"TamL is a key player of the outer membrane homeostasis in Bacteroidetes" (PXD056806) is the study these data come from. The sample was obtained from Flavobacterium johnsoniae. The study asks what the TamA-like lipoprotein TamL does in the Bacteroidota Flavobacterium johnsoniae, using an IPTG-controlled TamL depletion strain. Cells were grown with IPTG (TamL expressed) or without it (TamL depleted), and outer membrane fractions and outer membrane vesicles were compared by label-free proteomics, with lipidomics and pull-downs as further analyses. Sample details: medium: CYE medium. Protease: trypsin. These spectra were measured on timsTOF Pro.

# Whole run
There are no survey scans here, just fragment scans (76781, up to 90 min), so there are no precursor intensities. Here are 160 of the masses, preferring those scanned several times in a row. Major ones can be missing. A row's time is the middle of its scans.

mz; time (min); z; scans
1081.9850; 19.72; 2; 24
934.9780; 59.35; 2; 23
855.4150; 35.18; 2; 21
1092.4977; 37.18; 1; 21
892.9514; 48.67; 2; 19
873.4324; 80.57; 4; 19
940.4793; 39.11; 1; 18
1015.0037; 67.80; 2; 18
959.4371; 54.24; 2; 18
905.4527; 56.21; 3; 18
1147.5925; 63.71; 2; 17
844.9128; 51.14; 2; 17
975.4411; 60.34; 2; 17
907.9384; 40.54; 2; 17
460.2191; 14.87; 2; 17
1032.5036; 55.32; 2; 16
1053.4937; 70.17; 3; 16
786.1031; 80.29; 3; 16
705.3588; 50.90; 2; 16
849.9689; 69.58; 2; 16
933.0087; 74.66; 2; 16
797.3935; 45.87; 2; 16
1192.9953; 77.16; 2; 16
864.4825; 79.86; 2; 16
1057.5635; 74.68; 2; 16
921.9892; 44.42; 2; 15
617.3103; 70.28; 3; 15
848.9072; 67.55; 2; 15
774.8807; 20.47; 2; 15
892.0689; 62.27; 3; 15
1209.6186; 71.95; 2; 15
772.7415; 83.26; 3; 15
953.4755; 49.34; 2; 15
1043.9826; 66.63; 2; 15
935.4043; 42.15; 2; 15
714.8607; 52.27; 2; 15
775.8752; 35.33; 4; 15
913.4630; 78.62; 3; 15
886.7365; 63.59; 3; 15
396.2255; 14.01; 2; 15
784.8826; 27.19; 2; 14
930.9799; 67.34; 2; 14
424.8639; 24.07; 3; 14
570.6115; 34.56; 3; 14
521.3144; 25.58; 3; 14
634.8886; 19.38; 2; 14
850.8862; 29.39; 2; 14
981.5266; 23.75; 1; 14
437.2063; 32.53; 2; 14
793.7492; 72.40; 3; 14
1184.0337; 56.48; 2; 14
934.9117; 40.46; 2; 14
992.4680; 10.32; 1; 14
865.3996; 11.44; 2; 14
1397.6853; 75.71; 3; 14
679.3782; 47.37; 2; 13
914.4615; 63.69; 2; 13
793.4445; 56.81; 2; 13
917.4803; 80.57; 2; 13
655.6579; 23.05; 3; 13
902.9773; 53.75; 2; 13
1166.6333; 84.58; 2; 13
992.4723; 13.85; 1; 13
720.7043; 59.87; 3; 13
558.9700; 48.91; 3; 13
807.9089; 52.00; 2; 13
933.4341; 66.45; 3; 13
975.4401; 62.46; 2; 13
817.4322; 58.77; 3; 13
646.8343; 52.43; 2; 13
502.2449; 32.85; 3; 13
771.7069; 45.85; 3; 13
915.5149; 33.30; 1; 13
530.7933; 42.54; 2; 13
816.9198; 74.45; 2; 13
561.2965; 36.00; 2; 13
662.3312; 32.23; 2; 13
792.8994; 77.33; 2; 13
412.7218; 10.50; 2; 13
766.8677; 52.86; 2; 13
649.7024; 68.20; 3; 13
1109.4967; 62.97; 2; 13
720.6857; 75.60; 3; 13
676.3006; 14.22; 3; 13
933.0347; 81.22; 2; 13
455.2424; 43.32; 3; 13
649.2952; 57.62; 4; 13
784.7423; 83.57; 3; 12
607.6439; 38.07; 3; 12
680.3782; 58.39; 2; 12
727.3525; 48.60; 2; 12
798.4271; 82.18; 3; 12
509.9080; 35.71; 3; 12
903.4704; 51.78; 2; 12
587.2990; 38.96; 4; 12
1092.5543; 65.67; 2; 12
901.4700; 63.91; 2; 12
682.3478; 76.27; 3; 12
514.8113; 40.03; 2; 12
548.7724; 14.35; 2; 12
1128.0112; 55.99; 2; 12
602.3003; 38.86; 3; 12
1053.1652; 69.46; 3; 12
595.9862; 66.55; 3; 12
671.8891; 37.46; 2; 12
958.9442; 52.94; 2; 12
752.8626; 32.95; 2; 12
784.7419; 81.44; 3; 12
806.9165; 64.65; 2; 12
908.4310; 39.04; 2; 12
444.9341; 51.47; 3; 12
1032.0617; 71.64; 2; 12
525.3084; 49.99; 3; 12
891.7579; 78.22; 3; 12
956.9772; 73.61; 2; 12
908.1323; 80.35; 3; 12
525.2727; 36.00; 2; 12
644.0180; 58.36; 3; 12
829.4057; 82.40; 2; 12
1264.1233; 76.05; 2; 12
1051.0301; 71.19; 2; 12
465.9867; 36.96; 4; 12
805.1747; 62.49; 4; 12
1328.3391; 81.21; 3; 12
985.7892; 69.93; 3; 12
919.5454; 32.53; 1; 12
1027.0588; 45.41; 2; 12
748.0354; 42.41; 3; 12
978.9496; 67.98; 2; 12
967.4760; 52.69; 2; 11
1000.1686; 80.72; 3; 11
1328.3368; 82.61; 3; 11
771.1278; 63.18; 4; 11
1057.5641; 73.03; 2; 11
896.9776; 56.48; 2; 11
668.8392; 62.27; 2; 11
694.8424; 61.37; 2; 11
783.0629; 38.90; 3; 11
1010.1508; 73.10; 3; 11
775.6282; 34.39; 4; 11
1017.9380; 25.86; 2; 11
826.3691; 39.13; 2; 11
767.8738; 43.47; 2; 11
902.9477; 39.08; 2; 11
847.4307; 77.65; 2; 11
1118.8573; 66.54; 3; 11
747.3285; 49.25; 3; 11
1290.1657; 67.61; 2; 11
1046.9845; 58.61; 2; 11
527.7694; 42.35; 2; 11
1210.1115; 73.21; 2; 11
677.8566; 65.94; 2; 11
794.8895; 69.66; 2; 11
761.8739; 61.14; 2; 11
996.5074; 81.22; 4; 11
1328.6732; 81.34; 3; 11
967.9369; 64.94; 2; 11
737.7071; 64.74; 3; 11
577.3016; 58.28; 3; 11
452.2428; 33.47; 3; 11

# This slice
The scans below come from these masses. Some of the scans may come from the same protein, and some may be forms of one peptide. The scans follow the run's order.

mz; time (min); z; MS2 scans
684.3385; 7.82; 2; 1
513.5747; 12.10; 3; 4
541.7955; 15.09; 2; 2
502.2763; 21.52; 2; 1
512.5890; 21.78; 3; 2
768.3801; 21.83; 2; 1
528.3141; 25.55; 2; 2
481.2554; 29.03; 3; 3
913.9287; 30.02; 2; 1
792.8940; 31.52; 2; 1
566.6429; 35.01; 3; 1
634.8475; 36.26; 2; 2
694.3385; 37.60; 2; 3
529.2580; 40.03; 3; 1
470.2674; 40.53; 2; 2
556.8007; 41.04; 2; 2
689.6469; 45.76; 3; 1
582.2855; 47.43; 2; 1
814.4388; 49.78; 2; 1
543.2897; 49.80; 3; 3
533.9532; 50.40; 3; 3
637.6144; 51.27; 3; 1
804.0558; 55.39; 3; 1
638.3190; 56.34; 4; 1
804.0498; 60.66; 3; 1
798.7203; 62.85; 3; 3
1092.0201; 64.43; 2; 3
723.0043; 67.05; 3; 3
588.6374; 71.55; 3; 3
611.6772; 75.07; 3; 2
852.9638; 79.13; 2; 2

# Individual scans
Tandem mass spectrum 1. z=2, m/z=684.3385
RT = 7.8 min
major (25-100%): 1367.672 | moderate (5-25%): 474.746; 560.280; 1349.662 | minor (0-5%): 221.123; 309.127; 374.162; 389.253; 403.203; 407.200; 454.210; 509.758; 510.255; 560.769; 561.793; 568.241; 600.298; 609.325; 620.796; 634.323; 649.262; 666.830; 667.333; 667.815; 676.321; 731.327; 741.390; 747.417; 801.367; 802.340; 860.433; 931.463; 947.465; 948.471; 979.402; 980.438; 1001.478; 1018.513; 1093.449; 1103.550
Labelled peaks:
- y3, 389.253
- y5, 609.325
- y7, 860.433
- y8, 947.465
- y9, 1018.513
- y9^2, 509.758
- y10^2, 560.280
- b10, 1093.449
- y9-NH3, 1001.478
- b4-H2O, 403.203
- precursor, 1367.672
- y8+i, 948.471
What it could be:
1) TFTASNHGYNKK, probability 99%
Source protein: L,D-transpeptidase catalytic domain (SAMN05444388_104386, A0A1M5N2Y1)

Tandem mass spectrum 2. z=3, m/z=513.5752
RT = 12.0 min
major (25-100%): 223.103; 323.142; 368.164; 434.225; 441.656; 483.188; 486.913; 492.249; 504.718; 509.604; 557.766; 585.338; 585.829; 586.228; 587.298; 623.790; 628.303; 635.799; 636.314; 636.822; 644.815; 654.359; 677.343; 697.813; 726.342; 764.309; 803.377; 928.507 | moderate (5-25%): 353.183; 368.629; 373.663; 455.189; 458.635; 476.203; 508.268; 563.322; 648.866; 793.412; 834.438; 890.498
Labelled peaks:
- y4, 434.225
- y6, 677.343
- y10^2, 587.298
- y11^2, 644.815
- y12^2, 726.342
What it could be:
1) SYDHM(ox)LVDKSAEK, probability 90%
Source protein: Small ribosomal subunit protein uS10 (rpsJ, A5FMY2)

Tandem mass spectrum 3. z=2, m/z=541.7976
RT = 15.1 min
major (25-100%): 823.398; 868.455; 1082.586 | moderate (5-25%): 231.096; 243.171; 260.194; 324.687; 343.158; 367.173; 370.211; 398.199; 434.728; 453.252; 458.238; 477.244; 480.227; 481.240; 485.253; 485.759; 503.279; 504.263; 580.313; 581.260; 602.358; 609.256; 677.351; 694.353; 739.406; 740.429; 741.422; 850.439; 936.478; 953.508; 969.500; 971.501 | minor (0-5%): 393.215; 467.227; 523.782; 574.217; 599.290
Labelled peaks:
- y2, 260.194
- y4, 503.279
- y5, 602.358
- y6, 739.406
- y6^2, 370.211
- y7, 868.455
- y7^2, 434.728
- y8, 969.500
- y8^2, 485.253
- b4, 481.240
- b5, 580.313
- b6, 694.353
- b7, 823.398
- b8, 936.478
- y2-NH3, 243.171
- y7-H2O, 850.439
- precursor, 1082.586
- internal TE, 231.096
- internal TEHV, 467.227
What it could be:
1) LTEHVNEIK, probability 99%
Source protein: L,D-transpeptidase catalytic domain (SAMN05444388_104386, A0A1M5N2Y1)

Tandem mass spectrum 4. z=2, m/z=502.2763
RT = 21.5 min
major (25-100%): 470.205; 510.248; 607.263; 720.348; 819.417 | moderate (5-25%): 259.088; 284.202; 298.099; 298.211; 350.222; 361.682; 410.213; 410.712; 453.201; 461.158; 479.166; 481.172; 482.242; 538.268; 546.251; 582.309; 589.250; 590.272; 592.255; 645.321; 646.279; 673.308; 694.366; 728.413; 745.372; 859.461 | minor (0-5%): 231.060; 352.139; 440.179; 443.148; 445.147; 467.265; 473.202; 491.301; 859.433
Labelled peaks:
- y3, 470.205
- y4, 607.263
- y5, 720.348
- y6, 819.417
- y6^2, 410.213
- b6, 694.366
- y4-H2O, 589.250
- internal HC(cam)Y, 461.158
- internal VLHC(cam), 510.248
What it could be:
1) AIVLHC(cam)YK, probability 99%
Source protein: L,D-transpeptidase catalytic domain (SAMN05444388_104386, A0A1M5N2Y1)

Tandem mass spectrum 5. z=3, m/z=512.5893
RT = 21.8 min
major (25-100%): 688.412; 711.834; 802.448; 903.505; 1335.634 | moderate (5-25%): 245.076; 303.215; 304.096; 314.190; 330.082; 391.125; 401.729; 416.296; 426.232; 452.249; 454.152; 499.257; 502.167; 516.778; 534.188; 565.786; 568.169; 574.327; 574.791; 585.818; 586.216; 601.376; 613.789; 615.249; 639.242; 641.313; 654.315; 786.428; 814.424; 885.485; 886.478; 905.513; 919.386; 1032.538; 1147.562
Labelled peaks:
- y2, 303.215
- y3, 416.296
- y5, 601.376
- y6, 688.412
- y7, 802.448
- y7^2, 401.729
- y8, 903.505
- y8^2, 452.249
- y9, 1032.538
- y9^2, 516.778
- y10, 1147.562
- y12, 1335.634
- y13^2, 711.834
- y8-H2O, 885.485
- y8-NH3, 886.478
- y10-NH3^2, 565.786
- b6-H2O, 615.249
- internal DE, 245.076
- internal GMD, 304.096
- internal SGMD, 391.125
What it could be:
1) LSGMDETNSNALKR, probability 99%
Source protein: L,D-transpeptidase catalytic domain (SAMN05444388_104386, A0A1M5N2Y1)

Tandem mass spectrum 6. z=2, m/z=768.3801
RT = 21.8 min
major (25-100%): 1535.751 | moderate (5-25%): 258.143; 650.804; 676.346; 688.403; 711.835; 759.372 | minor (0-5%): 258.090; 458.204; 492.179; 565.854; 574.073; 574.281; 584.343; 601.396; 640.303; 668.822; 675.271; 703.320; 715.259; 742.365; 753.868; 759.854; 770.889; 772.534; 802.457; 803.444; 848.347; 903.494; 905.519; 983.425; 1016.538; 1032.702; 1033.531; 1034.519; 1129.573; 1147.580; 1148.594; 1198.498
The same neutral mass as scan 5, in a different charge state and at about the same time. Recurring here: that scan's y6, y7, y8, y10 and y13^2.
Labelled peaks:
- y6, 688.403
- y7, 802.457
- y8, 903.494
- y10, 1147.580
- y10^2, 574.281
- y13^2, 711.835
- b3, 258.143
- b8, 848.347
- y5-NH3, 584.343
- y10-H2O, 1129.573
- y13-NH3^2, 703.320
- precursor-H2O^2, 759.372
- precursor-NH3^2, 759.854
- precursor, 1535.751
What it could be:
1) LSGMDETNSNALKR, probability 90%
Source protein: L,D-transpeptidase catalytic domain (SAMN05444388_104386, A0A1M5N2Y1)

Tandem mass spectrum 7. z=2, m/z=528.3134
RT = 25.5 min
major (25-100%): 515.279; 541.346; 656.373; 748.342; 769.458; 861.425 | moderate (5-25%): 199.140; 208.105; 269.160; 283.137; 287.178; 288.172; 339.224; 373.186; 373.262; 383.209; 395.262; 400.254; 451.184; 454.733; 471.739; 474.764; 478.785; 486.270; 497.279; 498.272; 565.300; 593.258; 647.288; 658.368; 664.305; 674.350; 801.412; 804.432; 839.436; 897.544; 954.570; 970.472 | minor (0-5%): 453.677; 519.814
Labelled peaks:
- y5, 541.346
- y6, 656.373
- y7, 769.458
- y8, 897.544
- y9, 954.570
- b4, 400.254
- b5, 515.279
- b3-H2O, 269.160
- b5-H2O, 497.279
What it could be:
1) TGKLDPVIGR, probability 99%
Source protein: Chaperone protein ClpB (clpB, A5FED1)

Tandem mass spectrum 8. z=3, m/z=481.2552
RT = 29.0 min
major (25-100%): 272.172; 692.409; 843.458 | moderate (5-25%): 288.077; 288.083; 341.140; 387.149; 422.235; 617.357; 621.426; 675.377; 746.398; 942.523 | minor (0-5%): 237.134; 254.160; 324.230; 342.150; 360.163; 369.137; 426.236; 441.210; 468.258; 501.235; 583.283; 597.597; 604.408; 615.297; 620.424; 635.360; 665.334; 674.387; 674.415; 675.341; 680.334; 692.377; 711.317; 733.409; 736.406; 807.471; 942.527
Labelled peaks:
- y5, 617.357
- y6, 746.398
- y7, 843.458
- y7^2, 422.235
- y8, 942.527
- y11^2, 615.297
What it could be:
1) IVDGDVPENLKDK, probability 90%
Source protein: Chaperone protein ClpB (clpB, A5FED1)

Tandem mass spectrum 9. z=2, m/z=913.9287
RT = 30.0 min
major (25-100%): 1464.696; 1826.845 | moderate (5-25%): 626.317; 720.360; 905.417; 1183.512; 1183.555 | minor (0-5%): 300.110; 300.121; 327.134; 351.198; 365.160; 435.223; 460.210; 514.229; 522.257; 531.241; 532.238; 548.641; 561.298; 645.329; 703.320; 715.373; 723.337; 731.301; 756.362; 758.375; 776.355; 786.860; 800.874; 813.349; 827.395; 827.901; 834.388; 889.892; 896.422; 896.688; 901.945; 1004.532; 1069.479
Labelled peaks:
- y7, 720.360
- y10, 1069.479
- y11, 1183.512
- y14, 1464.696
- y15^2, 776.355
- b5, 460.210
- b6, 531.241
- b8, 758.375
- y7-NH3, 703.320
- b7-H2O, 626.317
- precursor-NH3^2, 905.417
- precursor, 1826.845
What it could be:
1) SSTSPALNYGEAQSAESK, probability 90%
Source protein: Four helix bundle protein (BKM63_04755, A0A1J7BY24)

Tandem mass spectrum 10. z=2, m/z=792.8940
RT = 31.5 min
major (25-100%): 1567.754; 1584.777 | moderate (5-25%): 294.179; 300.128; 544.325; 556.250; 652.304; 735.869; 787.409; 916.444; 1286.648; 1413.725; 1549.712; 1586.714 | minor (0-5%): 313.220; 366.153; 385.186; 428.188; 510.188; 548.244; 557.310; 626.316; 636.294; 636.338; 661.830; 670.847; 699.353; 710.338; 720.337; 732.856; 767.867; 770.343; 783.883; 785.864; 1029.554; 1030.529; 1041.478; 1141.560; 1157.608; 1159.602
Labelled peaks:
- y2, 294.179
- y4, 544.325
- y6, 787.409
- y7, 916.444
- y8, 1029.554
- y9, 1157.608
- y11, 1413.725
- y12^2, 735.869
- b3, 300.128
- b4, 428.188
- b5, 556.250
- b9, 1041.478
- b6-NH3, 652.304
- precursor-H2O^2, 783.883
- precursor, 1584.777
- internal QQQ, 385.186
What it could be:
1) NGQQQIENEHIFK, probability 99%
Source protein: Chaperone protein ClpB (clpB, A5FED1)

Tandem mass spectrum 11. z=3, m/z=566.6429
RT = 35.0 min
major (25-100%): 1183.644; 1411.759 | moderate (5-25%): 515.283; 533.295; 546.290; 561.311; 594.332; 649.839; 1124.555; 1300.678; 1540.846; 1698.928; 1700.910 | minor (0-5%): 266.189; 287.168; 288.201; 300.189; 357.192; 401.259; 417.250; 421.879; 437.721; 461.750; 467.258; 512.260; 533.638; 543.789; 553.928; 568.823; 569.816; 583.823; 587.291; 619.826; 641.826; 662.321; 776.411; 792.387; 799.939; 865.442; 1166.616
Relative to scan 7, this peptide measures about 642.29 Da heavier. Recurring here: that scan's b5. Shifted by that mass: scan 7's y5 to 1183.644 (y10 here), y7 to 1411.759 (y12 here).
Labelled peaks:
- y2, 288.201
- y3, 417.250
- y4, 546.290
- y7^2, 437.721
- y9^2, 543.789
- y10, 1183.644
- y11^2, 649.839
- y12, 1411.759
- b3, 287.168
- b5, 515.283
- y10-NH3, 1166.616
- y10-NH3^2, 583.823
- b6-H2O, 594.332
What it could be:
1) TGKLDPVIGRDEEIR, probability 99%
Source protein: Chaperone protein ClpB (clpB, A5FED1)

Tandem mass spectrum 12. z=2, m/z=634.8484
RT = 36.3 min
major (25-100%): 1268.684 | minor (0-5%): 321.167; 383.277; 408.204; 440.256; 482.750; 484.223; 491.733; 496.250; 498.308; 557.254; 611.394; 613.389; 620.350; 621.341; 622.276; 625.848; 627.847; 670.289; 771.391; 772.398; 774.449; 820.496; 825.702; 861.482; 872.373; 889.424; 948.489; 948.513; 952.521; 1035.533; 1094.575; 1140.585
Labelled peaks:
- y4, 408.204
- y7, 771.391
- b3, 383.277
- b4, 498.308
- b5, 611.394
- b6, 774.449
- b7, 861.482
- b8, 948.513
- b9, 1035.533
- y9-NH3^2, 491.733
- y10-H2O, 1094.575
- precursor-H2O^2, 625.848
- precursor, 1268.684
- y7+i, 772.398
What it could be:
1) RLIDIYSSSSK, probability 99%
Source protein: Small ribosomal subunit protein uS10 (rpsJ, A5FMY2)

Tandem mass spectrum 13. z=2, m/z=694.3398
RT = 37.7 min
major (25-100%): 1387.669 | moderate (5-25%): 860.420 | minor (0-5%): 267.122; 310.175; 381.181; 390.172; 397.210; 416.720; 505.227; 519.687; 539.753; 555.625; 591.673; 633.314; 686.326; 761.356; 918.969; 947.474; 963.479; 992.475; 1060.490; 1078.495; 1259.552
Labelled peaks:
- y2, 310.175
- y3, 397.210
- b6, 761.356
- b6^2, 381.181
- b7, 860.420
- b9, 1078.495
- b9^2, 539.753
- b9-H2O, 1060.490
- precursor, 1387.669
What it could be:
1) AREQFEVMSYK, probability 90%
Source protein: Small ribosomal subunit protein uS10 (rpsJ, A5FMY2)

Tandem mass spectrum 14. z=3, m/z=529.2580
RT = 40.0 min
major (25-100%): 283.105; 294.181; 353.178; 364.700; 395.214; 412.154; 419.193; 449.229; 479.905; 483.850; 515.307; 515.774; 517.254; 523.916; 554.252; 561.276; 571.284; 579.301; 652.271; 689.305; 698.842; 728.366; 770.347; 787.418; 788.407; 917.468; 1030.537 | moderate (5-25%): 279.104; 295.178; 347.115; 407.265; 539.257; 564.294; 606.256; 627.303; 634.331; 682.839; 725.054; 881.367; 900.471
Labelled peaks:
- y2, 294.181
- y3, 407.265
- y6, 787.418
- y9^2, 579.301
- y10-H2O^2, 634.331
- y11-NH3^2, 698.842
- b3-H2O, 283.105
- b4-NH3, 412.154
What it could be:
1) N(deam)GQQQIENEHIFK, probability 30%
2) NGQQQIEN(deam)EHIFK, probability 10%
3) NGQQ(deam)QIENEHIFK, probability 5%
4) something unlisted, probability 55%
Source protein: Chaperone protein ClpB (clpB, A5FED1), if the peptide is right

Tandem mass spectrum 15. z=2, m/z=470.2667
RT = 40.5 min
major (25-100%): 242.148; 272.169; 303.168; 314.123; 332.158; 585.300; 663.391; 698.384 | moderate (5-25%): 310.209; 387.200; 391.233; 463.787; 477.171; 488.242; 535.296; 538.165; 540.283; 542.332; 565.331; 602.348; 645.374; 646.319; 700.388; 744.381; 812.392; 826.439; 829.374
Labelled peaks:
- y2, 272.169
- y3, 387.200
- y4, 488.242
- y5, 585.300
- y6, 698.384
- y7, 826.439
- b2, 242.148
What it could be:
1) LQLPTDPR, probability 99%
Source protein: tRNA-(Ms[2]io[6]A)-hydroxylase (SAMN05444388_104175, A0A1M5MIA4)

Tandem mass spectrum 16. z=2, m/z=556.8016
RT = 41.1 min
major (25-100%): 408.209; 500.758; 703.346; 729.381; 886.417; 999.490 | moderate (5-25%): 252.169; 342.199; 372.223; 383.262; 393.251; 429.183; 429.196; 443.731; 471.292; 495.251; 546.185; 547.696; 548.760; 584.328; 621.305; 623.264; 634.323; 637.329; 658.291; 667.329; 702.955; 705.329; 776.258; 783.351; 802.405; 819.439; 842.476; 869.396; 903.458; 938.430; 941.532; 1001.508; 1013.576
Labelled peaks:
- y4, 408.209
- y5, 495.251
- y8, 886.417
- y9, 999.490
- b3, 342.199
- y8-NH3, 869.396
What it could be:
1) LIDIYSSSSK, probability 90%
Source protein: Small ribosomal subunit protein uS10 (rpsJ, A5FMY2)

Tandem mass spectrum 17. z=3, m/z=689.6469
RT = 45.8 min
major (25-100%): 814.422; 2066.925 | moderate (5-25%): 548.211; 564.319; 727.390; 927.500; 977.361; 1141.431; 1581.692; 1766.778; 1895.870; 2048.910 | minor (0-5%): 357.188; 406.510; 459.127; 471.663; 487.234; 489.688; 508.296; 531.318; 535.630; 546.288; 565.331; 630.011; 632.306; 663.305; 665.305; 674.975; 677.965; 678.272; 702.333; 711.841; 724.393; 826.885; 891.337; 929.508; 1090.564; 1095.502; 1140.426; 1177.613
Labelled peaks:
- y4, 564.319
- y5, 727.390
- y6, 814.422
- y7, 927.500
- y8, 1090.564
- y9, 1177.613
- y12, 1581.692
- y13^2, 826.885
- y14, 1766.778
- b9, 977.361
- b10, 1140.426
- y11-H2O^2, 702.333
- precursor, 2066.925
What it could be:
1) GDKNAC(cam)EDSYISYFNKR, probability 99%
Source protein: Hypothetical lipoprotein (Fjoh_2151, A5FHZ5)

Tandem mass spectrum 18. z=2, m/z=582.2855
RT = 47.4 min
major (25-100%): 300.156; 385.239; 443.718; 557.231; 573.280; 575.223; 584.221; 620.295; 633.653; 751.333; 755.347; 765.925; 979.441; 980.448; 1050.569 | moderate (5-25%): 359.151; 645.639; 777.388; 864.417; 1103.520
Labelled peaks:
- y6, 620.295
- y7, 751.333
- y8, 864.417
- y9, 979.441
- b3, 300.156
- precursor-H2O^2, 573.280
- y9+i, 980.448
What it could be:
1) AIDLMDEAASK, probability 90%
Source protein: Chaperone protein ClpB (clpB, A5FED1)

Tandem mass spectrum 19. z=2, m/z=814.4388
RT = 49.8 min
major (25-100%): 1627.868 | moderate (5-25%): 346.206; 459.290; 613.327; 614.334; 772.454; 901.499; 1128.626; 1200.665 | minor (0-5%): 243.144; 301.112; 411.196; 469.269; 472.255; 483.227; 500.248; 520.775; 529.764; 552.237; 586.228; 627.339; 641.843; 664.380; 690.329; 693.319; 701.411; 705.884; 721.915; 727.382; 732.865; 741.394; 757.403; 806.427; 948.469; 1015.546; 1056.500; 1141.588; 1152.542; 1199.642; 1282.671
Labelled peaks:
- y3, 346.206
- y4, 459.290
- y6, 701.411
- y7, 772.454
- y8, 901.499
- y9, 1015.546
- y10, 1128.626
- y11, 1199.642
- y12^2, 664.380
- b3, 301.112
- b5, 500.248
- b6, 613.327
- b7, 727.382
- b10, 1056.500
- b12, 1282.671
- b12^2, 641.843
- b14^2, 741.394
- b4-H2O, 411.196
- b5-NH3, 483.227
- b11-NH3, 1152.542
- b14-NH3^2, 732.865
- a5, 472.255
- precursor, 1627.868
What it could be:
1) DANKALNEAEIIAQK, probability 99%
Source protein: Chaperone protein ClpB (clpB, A5FED1)

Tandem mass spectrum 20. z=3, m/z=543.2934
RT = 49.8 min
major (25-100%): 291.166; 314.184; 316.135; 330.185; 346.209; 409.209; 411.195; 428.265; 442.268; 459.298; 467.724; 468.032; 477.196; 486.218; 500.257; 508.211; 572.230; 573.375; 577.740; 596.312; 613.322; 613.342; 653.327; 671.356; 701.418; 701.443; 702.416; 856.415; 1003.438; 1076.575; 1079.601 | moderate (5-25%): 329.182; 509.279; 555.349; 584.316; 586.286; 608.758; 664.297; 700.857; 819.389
Same neutral mass as scan 19, in a different charge state and at about the same time. The peaks in common include scan 19's b6, y3, y4 and y6.
Labelled peaks:
- y3, 346.209
- y4, 459.298
- y6, 701.418
- b6, 613.322
- b8, 856.415
- y3-NH3, 329.182
- y4-NH3, 442.268
- y5-NH3, 555.349
- b4-H2O, 411.195
- b6-NH3, 596.312
- internal ANK, 314.184
What it could be:
1) DANKALNEAEIIAQK, probability 90%
Source protein: Chaperone protein ClpB (clpB, A5FED1)

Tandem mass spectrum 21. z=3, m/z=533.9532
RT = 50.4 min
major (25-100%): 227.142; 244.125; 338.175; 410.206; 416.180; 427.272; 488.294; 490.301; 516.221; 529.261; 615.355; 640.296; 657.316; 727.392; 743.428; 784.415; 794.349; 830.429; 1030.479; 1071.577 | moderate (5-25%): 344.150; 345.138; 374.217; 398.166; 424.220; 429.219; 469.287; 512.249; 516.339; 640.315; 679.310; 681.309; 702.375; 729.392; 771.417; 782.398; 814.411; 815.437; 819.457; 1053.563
Labelled peaks:
- y3, 374.217
- y5, 615.355
- y6, 743.428
- y9, 1071.577
- b3, 345.138
- b4, 416.180
- b5, 529.261
- b6, 657.316
- y4-H2O, 469.287
- y9-H2O, 1053.563
- b4-H2O, 398.166
- b6-NH3, 640.296
What it could be:
1) SQEAIQLSQQLAQR, probability 99%
Source protein: Chaperone protein ClpB (clpB, A5FED1)

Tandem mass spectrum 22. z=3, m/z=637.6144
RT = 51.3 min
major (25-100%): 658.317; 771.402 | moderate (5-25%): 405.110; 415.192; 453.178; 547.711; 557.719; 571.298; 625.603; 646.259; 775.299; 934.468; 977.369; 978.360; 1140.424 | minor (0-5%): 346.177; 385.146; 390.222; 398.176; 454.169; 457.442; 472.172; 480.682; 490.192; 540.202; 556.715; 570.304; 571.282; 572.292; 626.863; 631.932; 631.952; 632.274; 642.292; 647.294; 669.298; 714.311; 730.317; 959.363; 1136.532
Compared with scan 17, the neutral mass is about 156.10 Da lighter. The peaks in common include scan 17's b9 and b10. Shifted by that mass: that scan's y5 to 571.282 (y4 here), y6 to 658.317 (y5 here), y7 to 771.402 (y6 here), y8 to 934.468 (y7 here).
Labelled peaks:
- y4, 571.282
- y5, 658.317
- y6, 771.402
- y7, 934.468
- y9, 1136.532
- b4, 415.192
- b6, 646.259
- b7, 775.299
- b9, 977.369
- b10, 1140.424
- b9-H2O, 959.363
- precursor-NH3^3, 631.932
What it could be:
1) GDKNAC(cam)EDSYISYFNK, probability 90%
Source protein: Hypothetical lipoprotein (Fjoh_2151, A5FHZ5)

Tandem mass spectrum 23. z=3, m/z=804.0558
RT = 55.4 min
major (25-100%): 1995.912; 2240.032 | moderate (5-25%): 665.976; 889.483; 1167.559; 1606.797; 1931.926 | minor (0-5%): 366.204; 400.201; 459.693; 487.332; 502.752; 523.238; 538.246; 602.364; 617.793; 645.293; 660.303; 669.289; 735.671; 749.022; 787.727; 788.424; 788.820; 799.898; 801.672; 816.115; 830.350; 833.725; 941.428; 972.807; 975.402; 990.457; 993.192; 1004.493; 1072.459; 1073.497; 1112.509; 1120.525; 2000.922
Labelled peaks:
- y4, 487.332
- y5, 602.364
- y6^2, 366.204
- y7, 788.424
- y8, 889.483
- y9, 1004.493
- y9^2, 502.752
- y10, 1167.559
- y17, 1995.912
- y19, 2240.032
- y19^2, 1120.525
- y16-NH3^2, 941.428
What it could be:
1) AVPFPNNEQM(ox)VYDTGEDLKAR, probability 90%
Source protein: Hypothetical lipoprotein (Fjoh_2151, A5FHZ5)

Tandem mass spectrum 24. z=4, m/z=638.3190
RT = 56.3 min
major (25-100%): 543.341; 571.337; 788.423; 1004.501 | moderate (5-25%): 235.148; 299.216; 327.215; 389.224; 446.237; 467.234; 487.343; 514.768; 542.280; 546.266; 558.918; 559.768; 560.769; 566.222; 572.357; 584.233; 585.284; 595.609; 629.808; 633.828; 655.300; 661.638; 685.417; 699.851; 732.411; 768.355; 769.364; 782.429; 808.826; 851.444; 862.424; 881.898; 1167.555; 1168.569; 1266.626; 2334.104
Against scan 23, this peptide measures about 140.10 Da heavier. Shared peaks include that scan's y4, y7, y9 and y10.
Labelled peaks:
- y4, 487.343
- y7, 788.423
- y9, 1004.501
- y10, 1167.555
- y11, 1266.626
- y11^2, 633.828
- b3, 327.215
- b5, 571.337
- b7, 782.429
- b15^2, 881.898
- a3, 299.216
- a5, 543.341
What it could be:
1) RAVPFPNNEQMVYDTGEDLKAR, probability 90%
Source protein: Hypothetical lipoprotein (Fjoh_2151, A5FHZ5)

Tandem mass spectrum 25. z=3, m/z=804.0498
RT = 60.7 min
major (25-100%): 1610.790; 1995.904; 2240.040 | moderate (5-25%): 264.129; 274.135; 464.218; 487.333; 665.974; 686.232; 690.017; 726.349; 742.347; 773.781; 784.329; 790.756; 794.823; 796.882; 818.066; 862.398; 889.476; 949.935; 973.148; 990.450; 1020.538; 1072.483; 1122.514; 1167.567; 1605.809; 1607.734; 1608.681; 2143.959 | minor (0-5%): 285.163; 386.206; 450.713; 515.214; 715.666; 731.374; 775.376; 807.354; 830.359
Same precursor as scan 23, but 5 min later. The peaks in common include that scan's y4, y8, y10, y17 and y19.
Labelled peaks:
- y4, 487.333
- y8, 889.476
- y10, 1167.567
- y16^2, 949.935
- y17, 1995.904
- y19, 2240.040
- y7-NH3^2, 386.206
What it could be:
1) AVPFPNNEQM(ox)VYDTGEDLKAR, probability 90%
Source protein: Hypothetical lipoprotein (Fjoh_2151, A5FHZ5)

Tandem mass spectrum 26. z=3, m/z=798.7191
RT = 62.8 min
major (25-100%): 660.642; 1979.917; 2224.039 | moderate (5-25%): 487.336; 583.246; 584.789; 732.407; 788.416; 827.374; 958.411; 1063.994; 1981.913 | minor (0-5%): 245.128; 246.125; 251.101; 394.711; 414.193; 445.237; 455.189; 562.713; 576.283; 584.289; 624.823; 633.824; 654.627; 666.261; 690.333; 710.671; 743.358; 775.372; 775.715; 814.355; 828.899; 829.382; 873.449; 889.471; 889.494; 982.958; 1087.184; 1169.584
Against scan 25, the neutral mass is about 15.99 Da lighter. Recurring here: that scan's y4 and y8. Shifted by that mass: scan 25's y17 to 1979.917, y19 to 2224.039.
Labelled peaks:
- y4, 487.336
- y7, 788.416
- y7^2, 394.711
- y8, 889.471
- y8^2, 445.237
- y10^2, 584.289
- y11^2, 633.824
- y17, 1979.917
- y18^2, 1063.994
- y19, 2224.039
- y11-H2O^2, 624.823
- y12-H2O^2, 690.333
- internal PF, 245.128
- internal PNNE, 455.189
- internal PNNEQ, 583.246
What it could be:
1) AVPFPNNEQMVYDTGEDLKAR, probability 90%
Source protein: Hypothetical lipoprotein (Fjoh_2151, A5FHZ5)

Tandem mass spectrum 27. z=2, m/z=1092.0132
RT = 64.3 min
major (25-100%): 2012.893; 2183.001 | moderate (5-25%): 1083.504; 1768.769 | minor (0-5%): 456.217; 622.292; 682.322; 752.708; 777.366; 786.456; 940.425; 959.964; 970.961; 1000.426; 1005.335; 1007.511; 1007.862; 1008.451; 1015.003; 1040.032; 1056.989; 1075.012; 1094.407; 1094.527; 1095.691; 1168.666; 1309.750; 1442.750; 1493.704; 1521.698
Against scan 23, this peptide measures about 227.13 Da lighter. Moved by the same mass: that scan's y9 to 777.366 (y7 here), y10 to 940.425 (y8 here), y17 to 1768.769 (y15 here), y19 to 2012.893 (y17 here).
Labelled peaks:
- y7, 777.366
- y8, 940.425
- y15, 1768.769
- y17, 2012.893
- precursor-NH3^2, 1083.504
- precursor, 2183.001
What it could be:
1) AVPFPNNEQM(ox)VYDTGEDLK, probability 60%
2) something unlisted, probability 40%
Source protein: Hypothetical lipoprotein (Fjoh_2151, A5FHZ5), if the peptide is right

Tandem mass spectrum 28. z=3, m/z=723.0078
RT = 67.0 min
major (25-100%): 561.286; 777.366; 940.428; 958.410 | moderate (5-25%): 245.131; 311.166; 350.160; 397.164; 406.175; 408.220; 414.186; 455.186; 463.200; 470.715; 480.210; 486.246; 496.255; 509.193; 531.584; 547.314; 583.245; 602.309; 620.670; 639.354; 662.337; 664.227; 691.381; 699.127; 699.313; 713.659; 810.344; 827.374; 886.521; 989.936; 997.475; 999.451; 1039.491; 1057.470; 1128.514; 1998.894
Relative to scan 26, this peptide measures about 227.13 Da lighter. Moved by the same mass, divided by the ion's charge: that scan's y7 to 561.286 (y5 here), y8 to 662.337 (y6 here), y10^2 to 470.715 (y8^2 here).
Labelled peaks:
- y5, 561.286
- y6, 662.337
- y7, 777.366
- y8, 940.428
- y8^2, 470.715
- y9, 1039.491
- b9, 997.475
- b10, 1128.514
- y17-H2O^2, 989.936
- internal PF, 245.131
- internal PNNE, 455.186
- internal PNNEQ, 583.245
- internal PFPNNE, 699.313
What it could be:
1) AVPFPNNEQMVYDTGEDLK, probability 90%
Source protein: Hypothetical lipoprotein (Fjoh_2151, A5FHZ5)

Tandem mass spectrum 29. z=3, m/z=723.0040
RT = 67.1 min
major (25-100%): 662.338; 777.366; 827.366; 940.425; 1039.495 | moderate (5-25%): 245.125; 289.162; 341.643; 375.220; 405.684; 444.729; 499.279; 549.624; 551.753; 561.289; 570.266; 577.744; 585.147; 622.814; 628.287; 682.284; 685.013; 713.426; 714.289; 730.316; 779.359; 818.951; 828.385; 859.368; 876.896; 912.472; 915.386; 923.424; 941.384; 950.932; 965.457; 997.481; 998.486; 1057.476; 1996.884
Same precursor as scan 28 and at about the same time. The peaks in common include that scan's b9, y5, y6, y7, y8 and y9.
Labelled peaks:
- y3, 375.220
- y5, 561.289
- y6, 662.338
- y7, 777.366
- y8, 940.425
- y9, 1039.495
- y15^2, 876.896
- y17, 1996.884
- b9, 997.481
- internal PFPNN, 570.266
- internal PNNEQM, 714.289
What it could be:
1) AVPFPNNEQMVYDTGEDLK, probability 99%
Source protein: Hypothetical lipoprotein (Fjoh_2151, A5FHZ5)

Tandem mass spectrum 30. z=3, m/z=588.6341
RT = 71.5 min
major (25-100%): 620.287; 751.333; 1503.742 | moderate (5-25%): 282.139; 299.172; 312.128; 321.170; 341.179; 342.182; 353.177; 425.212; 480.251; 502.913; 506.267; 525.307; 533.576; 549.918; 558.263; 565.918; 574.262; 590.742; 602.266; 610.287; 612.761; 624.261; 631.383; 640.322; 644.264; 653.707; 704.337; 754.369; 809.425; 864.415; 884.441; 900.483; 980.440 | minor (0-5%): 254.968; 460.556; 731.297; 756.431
Relative to scan 18, the neutral mass is about 600.32 Da heavier. The peaks in common include scan 18's y6, y7 and y8. Shifted by that mass: that scan's b3 to 900.483 (b8 here).
Labelled peaks:
- y6, 620.287
- y7, 751.333
- y8, 864.415
- y14, 1503.742
- b8, 900.483
- internal PDKAI, 525.307
What it could be:
1) FLPDKAIDLMDEAASK, probability 90%
Source protein: Chaperone protein ClpB (clpB, A5FED1)

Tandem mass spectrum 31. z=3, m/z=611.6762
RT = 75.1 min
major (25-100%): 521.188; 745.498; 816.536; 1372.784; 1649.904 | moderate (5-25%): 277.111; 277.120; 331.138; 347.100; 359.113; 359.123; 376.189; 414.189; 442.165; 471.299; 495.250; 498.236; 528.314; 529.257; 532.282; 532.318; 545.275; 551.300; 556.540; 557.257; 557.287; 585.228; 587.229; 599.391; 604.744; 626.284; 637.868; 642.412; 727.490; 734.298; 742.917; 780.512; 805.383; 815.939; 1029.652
Labelled peaks:
- y6, 745.498
- y7, 816.536
- y9, 1029.652
- y12, 1372.784
- y13-NH3^2, 742.917
- y14-H2O^2, 815.939
- internal FEV, 376.189
- internal PFIL, 471.299
- internal PFILK, 599.391
What it could be:
1) AIFEVDENVAPFILKK, probability 90%
Source protein: Chaperone protein ClpB (clpB, A5FED1)

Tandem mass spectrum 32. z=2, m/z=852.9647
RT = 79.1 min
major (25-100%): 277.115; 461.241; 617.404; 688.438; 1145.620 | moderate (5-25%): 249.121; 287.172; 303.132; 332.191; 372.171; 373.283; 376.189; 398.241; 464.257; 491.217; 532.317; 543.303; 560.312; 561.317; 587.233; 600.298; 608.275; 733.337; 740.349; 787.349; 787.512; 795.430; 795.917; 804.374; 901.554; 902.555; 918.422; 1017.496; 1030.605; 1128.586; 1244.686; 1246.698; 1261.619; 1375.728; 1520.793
Relative to scan 31, this peptide measures about 128.09 Da lighter. Moved by the same mass: that scan's y6 to 617.404 (y5 here), y7 to 688.438 (y6 here), y9 to 901.554 (y8 here), y12 to 1244.686 (y11 here).
Labelled peaks:
- y3, 373.283
- y5, 617.404
- y6, 688.438
- y7, 787.512
- y8, 901.554
- y9, 1030.605
- y10, 1145.620
- y11, 1244.686
- y13, 1520.793
- b3, 332.191
- b4, 461.241
- b5, 560.312
- b7, 804.374
- b8, 918.422
- b9, 1017.496
- y10-NH3, 1128.586
- a5, 532.317
- internal FEV, 376.189
- internal FEVD, 491.217
- y8+i, 902.555
What it could be:
1) AIFEVDENVAPFILK, probability 99%
Source protein: Chaperone protein ClpB (clpB, A5FED1)

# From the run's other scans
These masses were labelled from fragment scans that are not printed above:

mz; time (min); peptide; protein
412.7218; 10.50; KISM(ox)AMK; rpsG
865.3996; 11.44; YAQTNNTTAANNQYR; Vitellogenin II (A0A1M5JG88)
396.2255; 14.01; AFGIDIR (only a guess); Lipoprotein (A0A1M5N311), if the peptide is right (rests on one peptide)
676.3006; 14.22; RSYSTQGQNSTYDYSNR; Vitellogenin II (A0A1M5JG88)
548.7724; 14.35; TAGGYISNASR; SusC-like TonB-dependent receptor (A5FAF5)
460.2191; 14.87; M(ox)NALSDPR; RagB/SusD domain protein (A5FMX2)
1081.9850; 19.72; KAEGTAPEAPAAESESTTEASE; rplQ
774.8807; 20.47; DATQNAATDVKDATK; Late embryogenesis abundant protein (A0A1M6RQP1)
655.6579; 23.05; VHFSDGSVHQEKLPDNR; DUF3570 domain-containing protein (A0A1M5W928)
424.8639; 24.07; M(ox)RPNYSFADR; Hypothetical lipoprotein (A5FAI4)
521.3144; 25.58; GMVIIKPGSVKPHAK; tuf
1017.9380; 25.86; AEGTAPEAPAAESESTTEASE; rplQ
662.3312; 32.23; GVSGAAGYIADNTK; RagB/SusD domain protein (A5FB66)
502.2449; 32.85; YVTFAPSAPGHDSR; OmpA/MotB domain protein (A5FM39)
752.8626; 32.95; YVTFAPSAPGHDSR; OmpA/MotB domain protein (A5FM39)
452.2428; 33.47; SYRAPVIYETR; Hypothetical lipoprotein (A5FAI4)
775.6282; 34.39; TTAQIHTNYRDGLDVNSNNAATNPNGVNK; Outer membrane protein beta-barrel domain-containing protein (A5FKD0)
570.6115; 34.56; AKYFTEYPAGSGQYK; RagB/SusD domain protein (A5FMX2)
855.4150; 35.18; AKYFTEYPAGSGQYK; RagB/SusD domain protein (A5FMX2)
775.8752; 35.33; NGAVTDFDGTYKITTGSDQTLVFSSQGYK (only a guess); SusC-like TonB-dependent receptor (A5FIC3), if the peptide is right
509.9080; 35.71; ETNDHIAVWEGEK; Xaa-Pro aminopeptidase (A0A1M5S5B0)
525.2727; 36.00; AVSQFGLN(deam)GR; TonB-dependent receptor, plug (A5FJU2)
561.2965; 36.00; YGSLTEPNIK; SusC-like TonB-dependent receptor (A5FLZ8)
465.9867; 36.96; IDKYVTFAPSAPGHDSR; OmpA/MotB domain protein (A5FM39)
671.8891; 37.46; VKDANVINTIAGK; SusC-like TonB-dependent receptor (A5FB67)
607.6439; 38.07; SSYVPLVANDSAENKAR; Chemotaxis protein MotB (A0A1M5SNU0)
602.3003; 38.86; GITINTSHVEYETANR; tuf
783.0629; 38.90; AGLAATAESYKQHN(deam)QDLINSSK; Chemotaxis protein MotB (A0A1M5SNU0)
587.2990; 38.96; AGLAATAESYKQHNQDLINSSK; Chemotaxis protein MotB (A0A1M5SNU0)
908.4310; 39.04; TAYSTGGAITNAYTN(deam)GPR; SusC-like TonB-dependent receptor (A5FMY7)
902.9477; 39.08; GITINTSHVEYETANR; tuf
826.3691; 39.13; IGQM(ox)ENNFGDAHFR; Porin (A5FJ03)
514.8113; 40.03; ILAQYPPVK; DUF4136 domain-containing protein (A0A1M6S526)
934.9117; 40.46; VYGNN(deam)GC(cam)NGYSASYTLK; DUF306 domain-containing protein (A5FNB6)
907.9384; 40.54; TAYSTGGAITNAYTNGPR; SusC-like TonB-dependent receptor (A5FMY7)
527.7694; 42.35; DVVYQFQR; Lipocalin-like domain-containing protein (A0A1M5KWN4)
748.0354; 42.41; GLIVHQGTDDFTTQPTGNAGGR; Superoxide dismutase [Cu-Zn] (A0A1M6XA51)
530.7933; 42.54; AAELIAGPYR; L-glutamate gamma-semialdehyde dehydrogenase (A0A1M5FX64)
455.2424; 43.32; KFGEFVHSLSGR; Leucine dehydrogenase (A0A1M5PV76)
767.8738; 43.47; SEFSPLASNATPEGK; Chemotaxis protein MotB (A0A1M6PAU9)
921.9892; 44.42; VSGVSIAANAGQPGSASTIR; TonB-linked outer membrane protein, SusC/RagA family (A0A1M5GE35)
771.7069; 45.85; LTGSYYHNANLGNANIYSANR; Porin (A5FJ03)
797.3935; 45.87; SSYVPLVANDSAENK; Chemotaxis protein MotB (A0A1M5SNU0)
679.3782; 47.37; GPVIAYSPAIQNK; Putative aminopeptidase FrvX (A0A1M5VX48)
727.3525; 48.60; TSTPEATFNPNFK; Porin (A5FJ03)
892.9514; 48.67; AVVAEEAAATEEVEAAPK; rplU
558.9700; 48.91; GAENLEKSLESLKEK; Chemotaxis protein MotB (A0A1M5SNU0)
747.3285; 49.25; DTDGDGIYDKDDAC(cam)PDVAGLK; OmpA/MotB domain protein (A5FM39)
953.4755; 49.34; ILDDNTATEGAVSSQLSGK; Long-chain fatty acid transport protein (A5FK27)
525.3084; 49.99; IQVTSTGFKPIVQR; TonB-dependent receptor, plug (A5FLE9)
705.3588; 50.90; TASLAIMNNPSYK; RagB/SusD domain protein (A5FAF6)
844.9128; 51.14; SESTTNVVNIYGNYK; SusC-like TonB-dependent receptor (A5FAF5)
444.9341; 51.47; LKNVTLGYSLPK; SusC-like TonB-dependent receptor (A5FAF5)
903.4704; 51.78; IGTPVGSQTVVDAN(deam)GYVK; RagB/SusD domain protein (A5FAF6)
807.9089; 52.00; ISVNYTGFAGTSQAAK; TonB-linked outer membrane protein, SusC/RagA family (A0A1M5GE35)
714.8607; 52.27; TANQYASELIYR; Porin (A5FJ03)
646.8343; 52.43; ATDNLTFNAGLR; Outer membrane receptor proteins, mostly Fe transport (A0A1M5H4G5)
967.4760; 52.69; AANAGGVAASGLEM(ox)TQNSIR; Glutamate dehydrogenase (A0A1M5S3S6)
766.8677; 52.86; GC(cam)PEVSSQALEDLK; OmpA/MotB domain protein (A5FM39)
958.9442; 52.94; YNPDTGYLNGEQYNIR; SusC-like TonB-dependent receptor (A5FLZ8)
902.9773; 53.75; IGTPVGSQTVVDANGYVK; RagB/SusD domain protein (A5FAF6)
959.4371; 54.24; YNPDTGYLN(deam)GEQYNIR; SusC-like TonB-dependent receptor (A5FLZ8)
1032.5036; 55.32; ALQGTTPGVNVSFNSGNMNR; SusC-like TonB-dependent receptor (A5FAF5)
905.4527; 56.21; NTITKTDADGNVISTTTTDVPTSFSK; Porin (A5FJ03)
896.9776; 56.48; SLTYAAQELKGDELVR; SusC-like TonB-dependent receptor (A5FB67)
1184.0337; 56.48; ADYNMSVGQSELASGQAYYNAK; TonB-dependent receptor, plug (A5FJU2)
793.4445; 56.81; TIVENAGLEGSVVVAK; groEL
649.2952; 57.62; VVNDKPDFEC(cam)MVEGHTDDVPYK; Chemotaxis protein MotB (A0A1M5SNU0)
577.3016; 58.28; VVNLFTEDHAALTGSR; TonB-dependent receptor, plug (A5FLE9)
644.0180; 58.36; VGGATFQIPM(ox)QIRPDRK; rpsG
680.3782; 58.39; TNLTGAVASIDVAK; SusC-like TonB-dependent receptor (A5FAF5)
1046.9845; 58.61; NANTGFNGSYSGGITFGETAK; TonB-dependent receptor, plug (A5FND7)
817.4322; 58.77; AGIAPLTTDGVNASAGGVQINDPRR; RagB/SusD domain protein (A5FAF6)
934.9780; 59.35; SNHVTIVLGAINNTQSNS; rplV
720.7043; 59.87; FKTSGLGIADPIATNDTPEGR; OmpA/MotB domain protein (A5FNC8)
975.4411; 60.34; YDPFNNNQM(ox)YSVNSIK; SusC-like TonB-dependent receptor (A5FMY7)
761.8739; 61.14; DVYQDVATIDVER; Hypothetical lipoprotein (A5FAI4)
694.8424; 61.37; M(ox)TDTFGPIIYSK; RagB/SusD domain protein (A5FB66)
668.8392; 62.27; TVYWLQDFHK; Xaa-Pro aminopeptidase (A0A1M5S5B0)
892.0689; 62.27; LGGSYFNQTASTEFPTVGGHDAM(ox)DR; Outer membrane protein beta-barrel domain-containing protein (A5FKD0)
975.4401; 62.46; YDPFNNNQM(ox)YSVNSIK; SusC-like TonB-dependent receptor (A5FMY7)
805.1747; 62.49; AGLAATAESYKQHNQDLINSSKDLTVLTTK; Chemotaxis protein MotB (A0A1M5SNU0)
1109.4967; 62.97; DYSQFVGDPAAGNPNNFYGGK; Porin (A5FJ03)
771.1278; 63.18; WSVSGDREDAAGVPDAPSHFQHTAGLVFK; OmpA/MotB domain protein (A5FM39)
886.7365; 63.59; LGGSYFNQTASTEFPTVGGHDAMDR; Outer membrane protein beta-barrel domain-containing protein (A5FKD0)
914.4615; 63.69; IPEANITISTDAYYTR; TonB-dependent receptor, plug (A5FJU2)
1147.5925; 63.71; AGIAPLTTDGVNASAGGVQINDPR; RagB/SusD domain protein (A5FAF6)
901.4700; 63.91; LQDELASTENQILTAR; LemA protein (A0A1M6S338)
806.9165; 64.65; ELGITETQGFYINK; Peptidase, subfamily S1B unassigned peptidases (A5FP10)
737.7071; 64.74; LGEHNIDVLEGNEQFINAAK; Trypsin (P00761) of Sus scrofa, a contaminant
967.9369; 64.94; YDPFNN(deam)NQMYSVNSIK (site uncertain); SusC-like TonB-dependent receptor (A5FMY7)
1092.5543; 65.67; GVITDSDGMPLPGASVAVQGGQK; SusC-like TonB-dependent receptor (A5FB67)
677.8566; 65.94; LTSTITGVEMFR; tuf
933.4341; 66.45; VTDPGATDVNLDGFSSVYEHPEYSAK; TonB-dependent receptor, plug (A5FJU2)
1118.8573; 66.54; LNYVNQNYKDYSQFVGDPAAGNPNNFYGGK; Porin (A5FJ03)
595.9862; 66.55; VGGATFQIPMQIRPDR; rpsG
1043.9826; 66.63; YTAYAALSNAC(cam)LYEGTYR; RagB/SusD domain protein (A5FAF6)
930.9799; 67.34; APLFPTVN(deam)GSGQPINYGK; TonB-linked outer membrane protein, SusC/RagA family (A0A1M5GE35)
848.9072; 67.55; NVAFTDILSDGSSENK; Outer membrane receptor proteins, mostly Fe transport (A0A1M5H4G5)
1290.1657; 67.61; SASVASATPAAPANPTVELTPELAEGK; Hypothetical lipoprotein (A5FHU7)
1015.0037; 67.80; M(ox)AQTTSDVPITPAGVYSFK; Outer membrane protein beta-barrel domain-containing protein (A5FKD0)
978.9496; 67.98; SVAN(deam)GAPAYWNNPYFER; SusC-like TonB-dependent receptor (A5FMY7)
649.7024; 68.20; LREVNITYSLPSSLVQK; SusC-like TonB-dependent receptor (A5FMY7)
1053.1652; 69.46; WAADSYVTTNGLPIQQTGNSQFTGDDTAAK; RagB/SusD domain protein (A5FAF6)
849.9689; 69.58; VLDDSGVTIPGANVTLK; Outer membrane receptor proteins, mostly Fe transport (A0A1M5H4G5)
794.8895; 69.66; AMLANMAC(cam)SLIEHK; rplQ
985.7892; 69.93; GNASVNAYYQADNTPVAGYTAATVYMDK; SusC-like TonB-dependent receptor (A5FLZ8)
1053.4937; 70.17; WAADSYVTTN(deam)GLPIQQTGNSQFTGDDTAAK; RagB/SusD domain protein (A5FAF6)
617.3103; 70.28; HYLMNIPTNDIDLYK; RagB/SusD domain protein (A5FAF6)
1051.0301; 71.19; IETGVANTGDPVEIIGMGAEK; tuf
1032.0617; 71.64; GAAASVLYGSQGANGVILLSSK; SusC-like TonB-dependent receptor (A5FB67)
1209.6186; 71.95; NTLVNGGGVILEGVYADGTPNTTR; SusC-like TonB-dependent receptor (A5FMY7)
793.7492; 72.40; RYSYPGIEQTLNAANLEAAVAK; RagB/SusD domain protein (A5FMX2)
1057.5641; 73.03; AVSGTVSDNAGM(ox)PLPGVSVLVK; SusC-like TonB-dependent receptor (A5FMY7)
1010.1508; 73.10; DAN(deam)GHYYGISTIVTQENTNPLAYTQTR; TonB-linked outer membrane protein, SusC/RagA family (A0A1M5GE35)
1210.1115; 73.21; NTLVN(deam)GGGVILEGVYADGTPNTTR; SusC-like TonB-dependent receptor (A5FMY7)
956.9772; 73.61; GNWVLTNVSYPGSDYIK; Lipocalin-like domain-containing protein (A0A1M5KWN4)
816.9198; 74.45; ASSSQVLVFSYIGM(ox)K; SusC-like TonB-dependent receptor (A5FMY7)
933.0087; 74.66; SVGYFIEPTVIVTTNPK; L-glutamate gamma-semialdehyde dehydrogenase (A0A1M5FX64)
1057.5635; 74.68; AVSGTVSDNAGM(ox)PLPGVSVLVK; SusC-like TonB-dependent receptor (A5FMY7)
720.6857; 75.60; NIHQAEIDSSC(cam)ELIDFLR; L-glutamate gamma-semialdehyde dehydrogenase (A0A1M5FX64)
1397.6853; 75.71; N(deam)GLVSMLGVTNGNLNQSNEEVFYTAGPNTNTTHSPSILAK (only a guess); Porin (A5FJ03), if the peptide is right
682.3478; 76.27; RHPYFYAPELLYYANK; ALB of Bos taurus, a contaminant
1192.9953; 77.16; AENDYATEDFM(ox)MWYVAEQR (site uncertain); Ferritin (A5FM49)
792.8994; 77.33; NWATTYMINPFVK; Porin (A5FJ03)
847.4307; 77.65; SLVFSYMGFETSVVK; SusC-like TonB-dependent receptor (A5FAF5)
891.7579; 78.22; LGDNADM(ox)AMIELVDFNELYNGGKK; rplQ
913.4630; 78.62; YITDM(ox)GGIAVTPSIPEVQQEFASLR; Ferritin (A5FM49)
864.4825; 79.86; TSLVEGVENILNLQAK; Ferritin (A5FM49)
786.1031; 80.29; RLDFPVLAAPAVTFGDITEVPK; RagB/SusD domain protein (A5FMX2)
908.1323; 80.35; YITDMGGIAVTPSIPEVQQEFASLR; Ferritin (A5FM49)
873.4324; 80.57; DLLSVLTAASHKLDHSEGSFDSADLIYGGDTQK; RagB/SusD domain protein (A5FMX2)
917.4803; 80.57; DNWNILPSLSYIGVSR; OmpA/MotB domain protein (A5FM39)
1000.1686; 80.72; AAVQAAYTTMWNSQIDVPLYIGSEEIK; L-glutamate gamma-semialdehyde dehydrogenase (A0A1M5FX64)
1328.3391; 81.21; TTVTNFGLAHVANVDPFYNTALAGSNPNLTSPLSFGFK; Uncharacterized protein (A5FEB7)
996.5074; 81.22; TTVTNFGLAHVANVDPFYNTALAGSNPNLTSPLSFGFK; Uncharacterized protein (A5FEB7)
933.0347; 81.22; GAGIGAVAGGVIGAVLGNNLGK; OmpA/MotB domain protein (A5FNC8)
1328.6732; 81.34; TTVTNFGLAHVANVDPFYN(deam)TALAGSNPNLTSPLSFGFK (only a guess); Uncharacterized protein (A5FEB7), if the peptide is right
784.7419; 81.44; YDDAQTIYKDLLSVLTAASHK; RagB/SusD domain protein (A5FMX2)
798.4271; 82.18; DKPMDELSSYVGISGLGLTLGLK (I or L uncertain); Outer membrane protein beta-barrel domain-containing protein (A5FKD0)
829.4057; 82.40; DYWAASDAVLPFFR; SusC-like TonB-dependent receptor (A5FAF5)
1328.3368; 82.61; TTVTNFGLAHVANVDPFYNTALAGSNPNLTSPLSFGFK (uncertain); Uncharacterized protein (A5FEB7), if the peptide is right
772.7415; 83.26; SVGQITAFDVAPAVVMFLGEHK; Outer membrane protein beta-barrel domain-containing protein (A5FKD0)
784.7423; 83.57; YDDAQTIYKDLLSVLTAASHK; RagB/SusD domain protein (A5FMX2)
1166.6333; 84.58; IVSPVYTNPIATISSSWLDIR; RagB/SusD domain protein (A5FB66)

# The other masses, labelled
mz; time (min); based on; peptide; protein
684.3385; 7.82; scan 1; TFTASNHGYNKK; L,D-transpeptidase catalytic domain (A0A1M5N2Y1)
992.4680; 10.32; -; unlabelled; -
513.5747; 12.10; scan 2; SYDHM(ox)LVDKSAEK; rpsJ
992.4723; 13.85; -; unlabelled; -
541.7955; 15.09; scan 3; LTEHVNEIK; L,D-transpeptidase catalytic domain (A0A1M5N2Y1)
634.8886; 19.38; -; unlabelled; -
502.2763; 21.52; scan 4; AIVLHC(cam)YK; L,D-transpeptidase catalytic domain (A0A1M5N2Y1)
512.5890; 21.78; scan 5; LSGMDETNSNALKR; L,D-transpeptidase catalytic domain (A0A1M5N2Y1)
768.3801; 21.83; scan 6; LSGMDETNSNALKR; L,D-transpeptidase catalytic domain (A0A1M5N2Y1)
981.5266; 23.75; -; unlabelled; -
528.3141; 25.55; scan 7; TGKLDPVIGR; clpB
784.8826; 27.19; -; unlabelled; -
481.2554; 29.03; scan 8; IVDGDVPENLKDK; clpB
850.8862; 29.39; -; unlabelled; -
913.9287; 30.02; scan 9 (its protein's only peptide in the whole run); SSTSPALNYGEAQSAESK; Four helix bundle protein (A0A1J7BY24) (rests on one peptide)
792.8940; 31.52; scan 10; NGQQQIENEHIFK; clpB
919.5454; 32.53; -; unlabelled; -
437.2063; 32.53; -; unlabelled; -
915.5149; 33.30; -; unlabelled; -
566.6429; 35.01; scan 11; TGKLDPVIGRDEEIR; clpB
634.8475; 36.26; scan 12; RLIDIYSSSSK; rpsJ
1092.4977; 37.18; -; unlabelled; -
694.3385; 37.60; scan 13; AREQFEVMSYK; rpsJ
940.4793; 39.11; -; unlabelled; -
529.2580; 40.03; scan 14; N(deam)GQQQIENEHIFK (only a guess); clpB, if the peptide is right
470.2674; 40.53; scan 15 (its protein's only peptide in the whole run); LQLPTDPR; tRNA-(Ms[2]io[6]A)-hydroxylase (A0A1M5MIA4) (rests on one peptide)
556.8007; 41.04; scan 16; LIDIYSSSSK; rpsJ
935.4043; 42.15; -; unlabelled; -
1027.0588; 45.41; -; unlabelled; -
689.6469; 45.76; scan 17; GDKNAC(cam)EDSYISYFNKR; Hypothetical lipoprotein (A5FHZ5)
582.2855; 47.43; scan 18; AIDLMDEAASK; clpB
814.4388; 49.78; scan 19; DANKALNEAEIIAQK; clpB
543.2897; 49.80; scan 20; DANKALNEAEIIAQK; clpB
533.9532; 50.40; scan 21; SQEAIQLSQQLAQR; clpB
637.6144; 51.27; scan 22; GDKNAC(cam)EDSYISYFNK; Hypothetical lipoprotein (A5FHZ5)
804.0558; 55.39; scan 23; AVPFPNNEQM(ox)VYDTGEDLKAR; Hypothetical lipoprotein (A5FHZ5)
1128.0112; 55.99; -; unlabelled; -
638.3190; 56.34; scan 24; RAVPFPNNEQMVYDTGEDLKAR; Hypothetical lipoprotein (A5FHZ5)
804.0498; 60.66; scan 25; AVPFPNNEQM(ox)VYDTGEDLKAR; Hypothetical lipoprotein (A5FHZ5)
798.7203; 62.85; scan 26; AVPFPNNEQMVYDTGEDLKAR; Hypothetical lipoprotein (A5FHZ5)
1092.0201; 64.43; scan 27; AVPFPNNEQM(ox)VYDTGEDLK (uncertain); Hypothetical lipoprotein (A5FHZ5), if the peptide is right
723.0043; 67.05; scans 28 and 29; AVPFPNNEQMVYDTGEDLK; Hypothetical lipoprotein (A5FHZ5)
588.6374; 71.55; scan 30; FLPDKAIDLMDEAASK; clpB
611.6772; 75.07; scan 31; AIFEVDENVAPFILKK; clpB
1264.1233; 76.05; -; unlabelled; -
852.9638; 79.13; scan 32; AIFEVDENVAPFILK; clpB

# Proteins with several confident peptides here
- Scans 1, 3, 4, 5 and 6: 4 peptides of L,D-transpeptidase catalytic domain (SAMN05444388_104386, A0A1M5N2Y1). These scans cover residues 35-55 and 134-155 of its 200 residues.
- Scans 2, 12, 13 and 16: 4 peptides of Small ribosomal subunit protein uS10 (rpsJ, A5FMY2). These scans cover residues 11-23 and 60-81 of its 101 residues.
- Scans 7, 8, 10, 11, 18, 19, 20, 21, 30, 31 and 32: 10 peptides of Chaperone protein ClpB (clpB, A5FED1). These scans cover residues 10-52, 84-98, 172-186, 221-233 and 383-398 of its 867 residues. Scan 14 may belong here too.
- Scans 17, 22, 23, 24, 25, 26, 28 and 29: 5 peptides of Hypothetical lipoprotein (Fjoh_2151, A5FHZ5). These scans cover residues 346-383 of its 395 residues. Scan 27 may belong here too.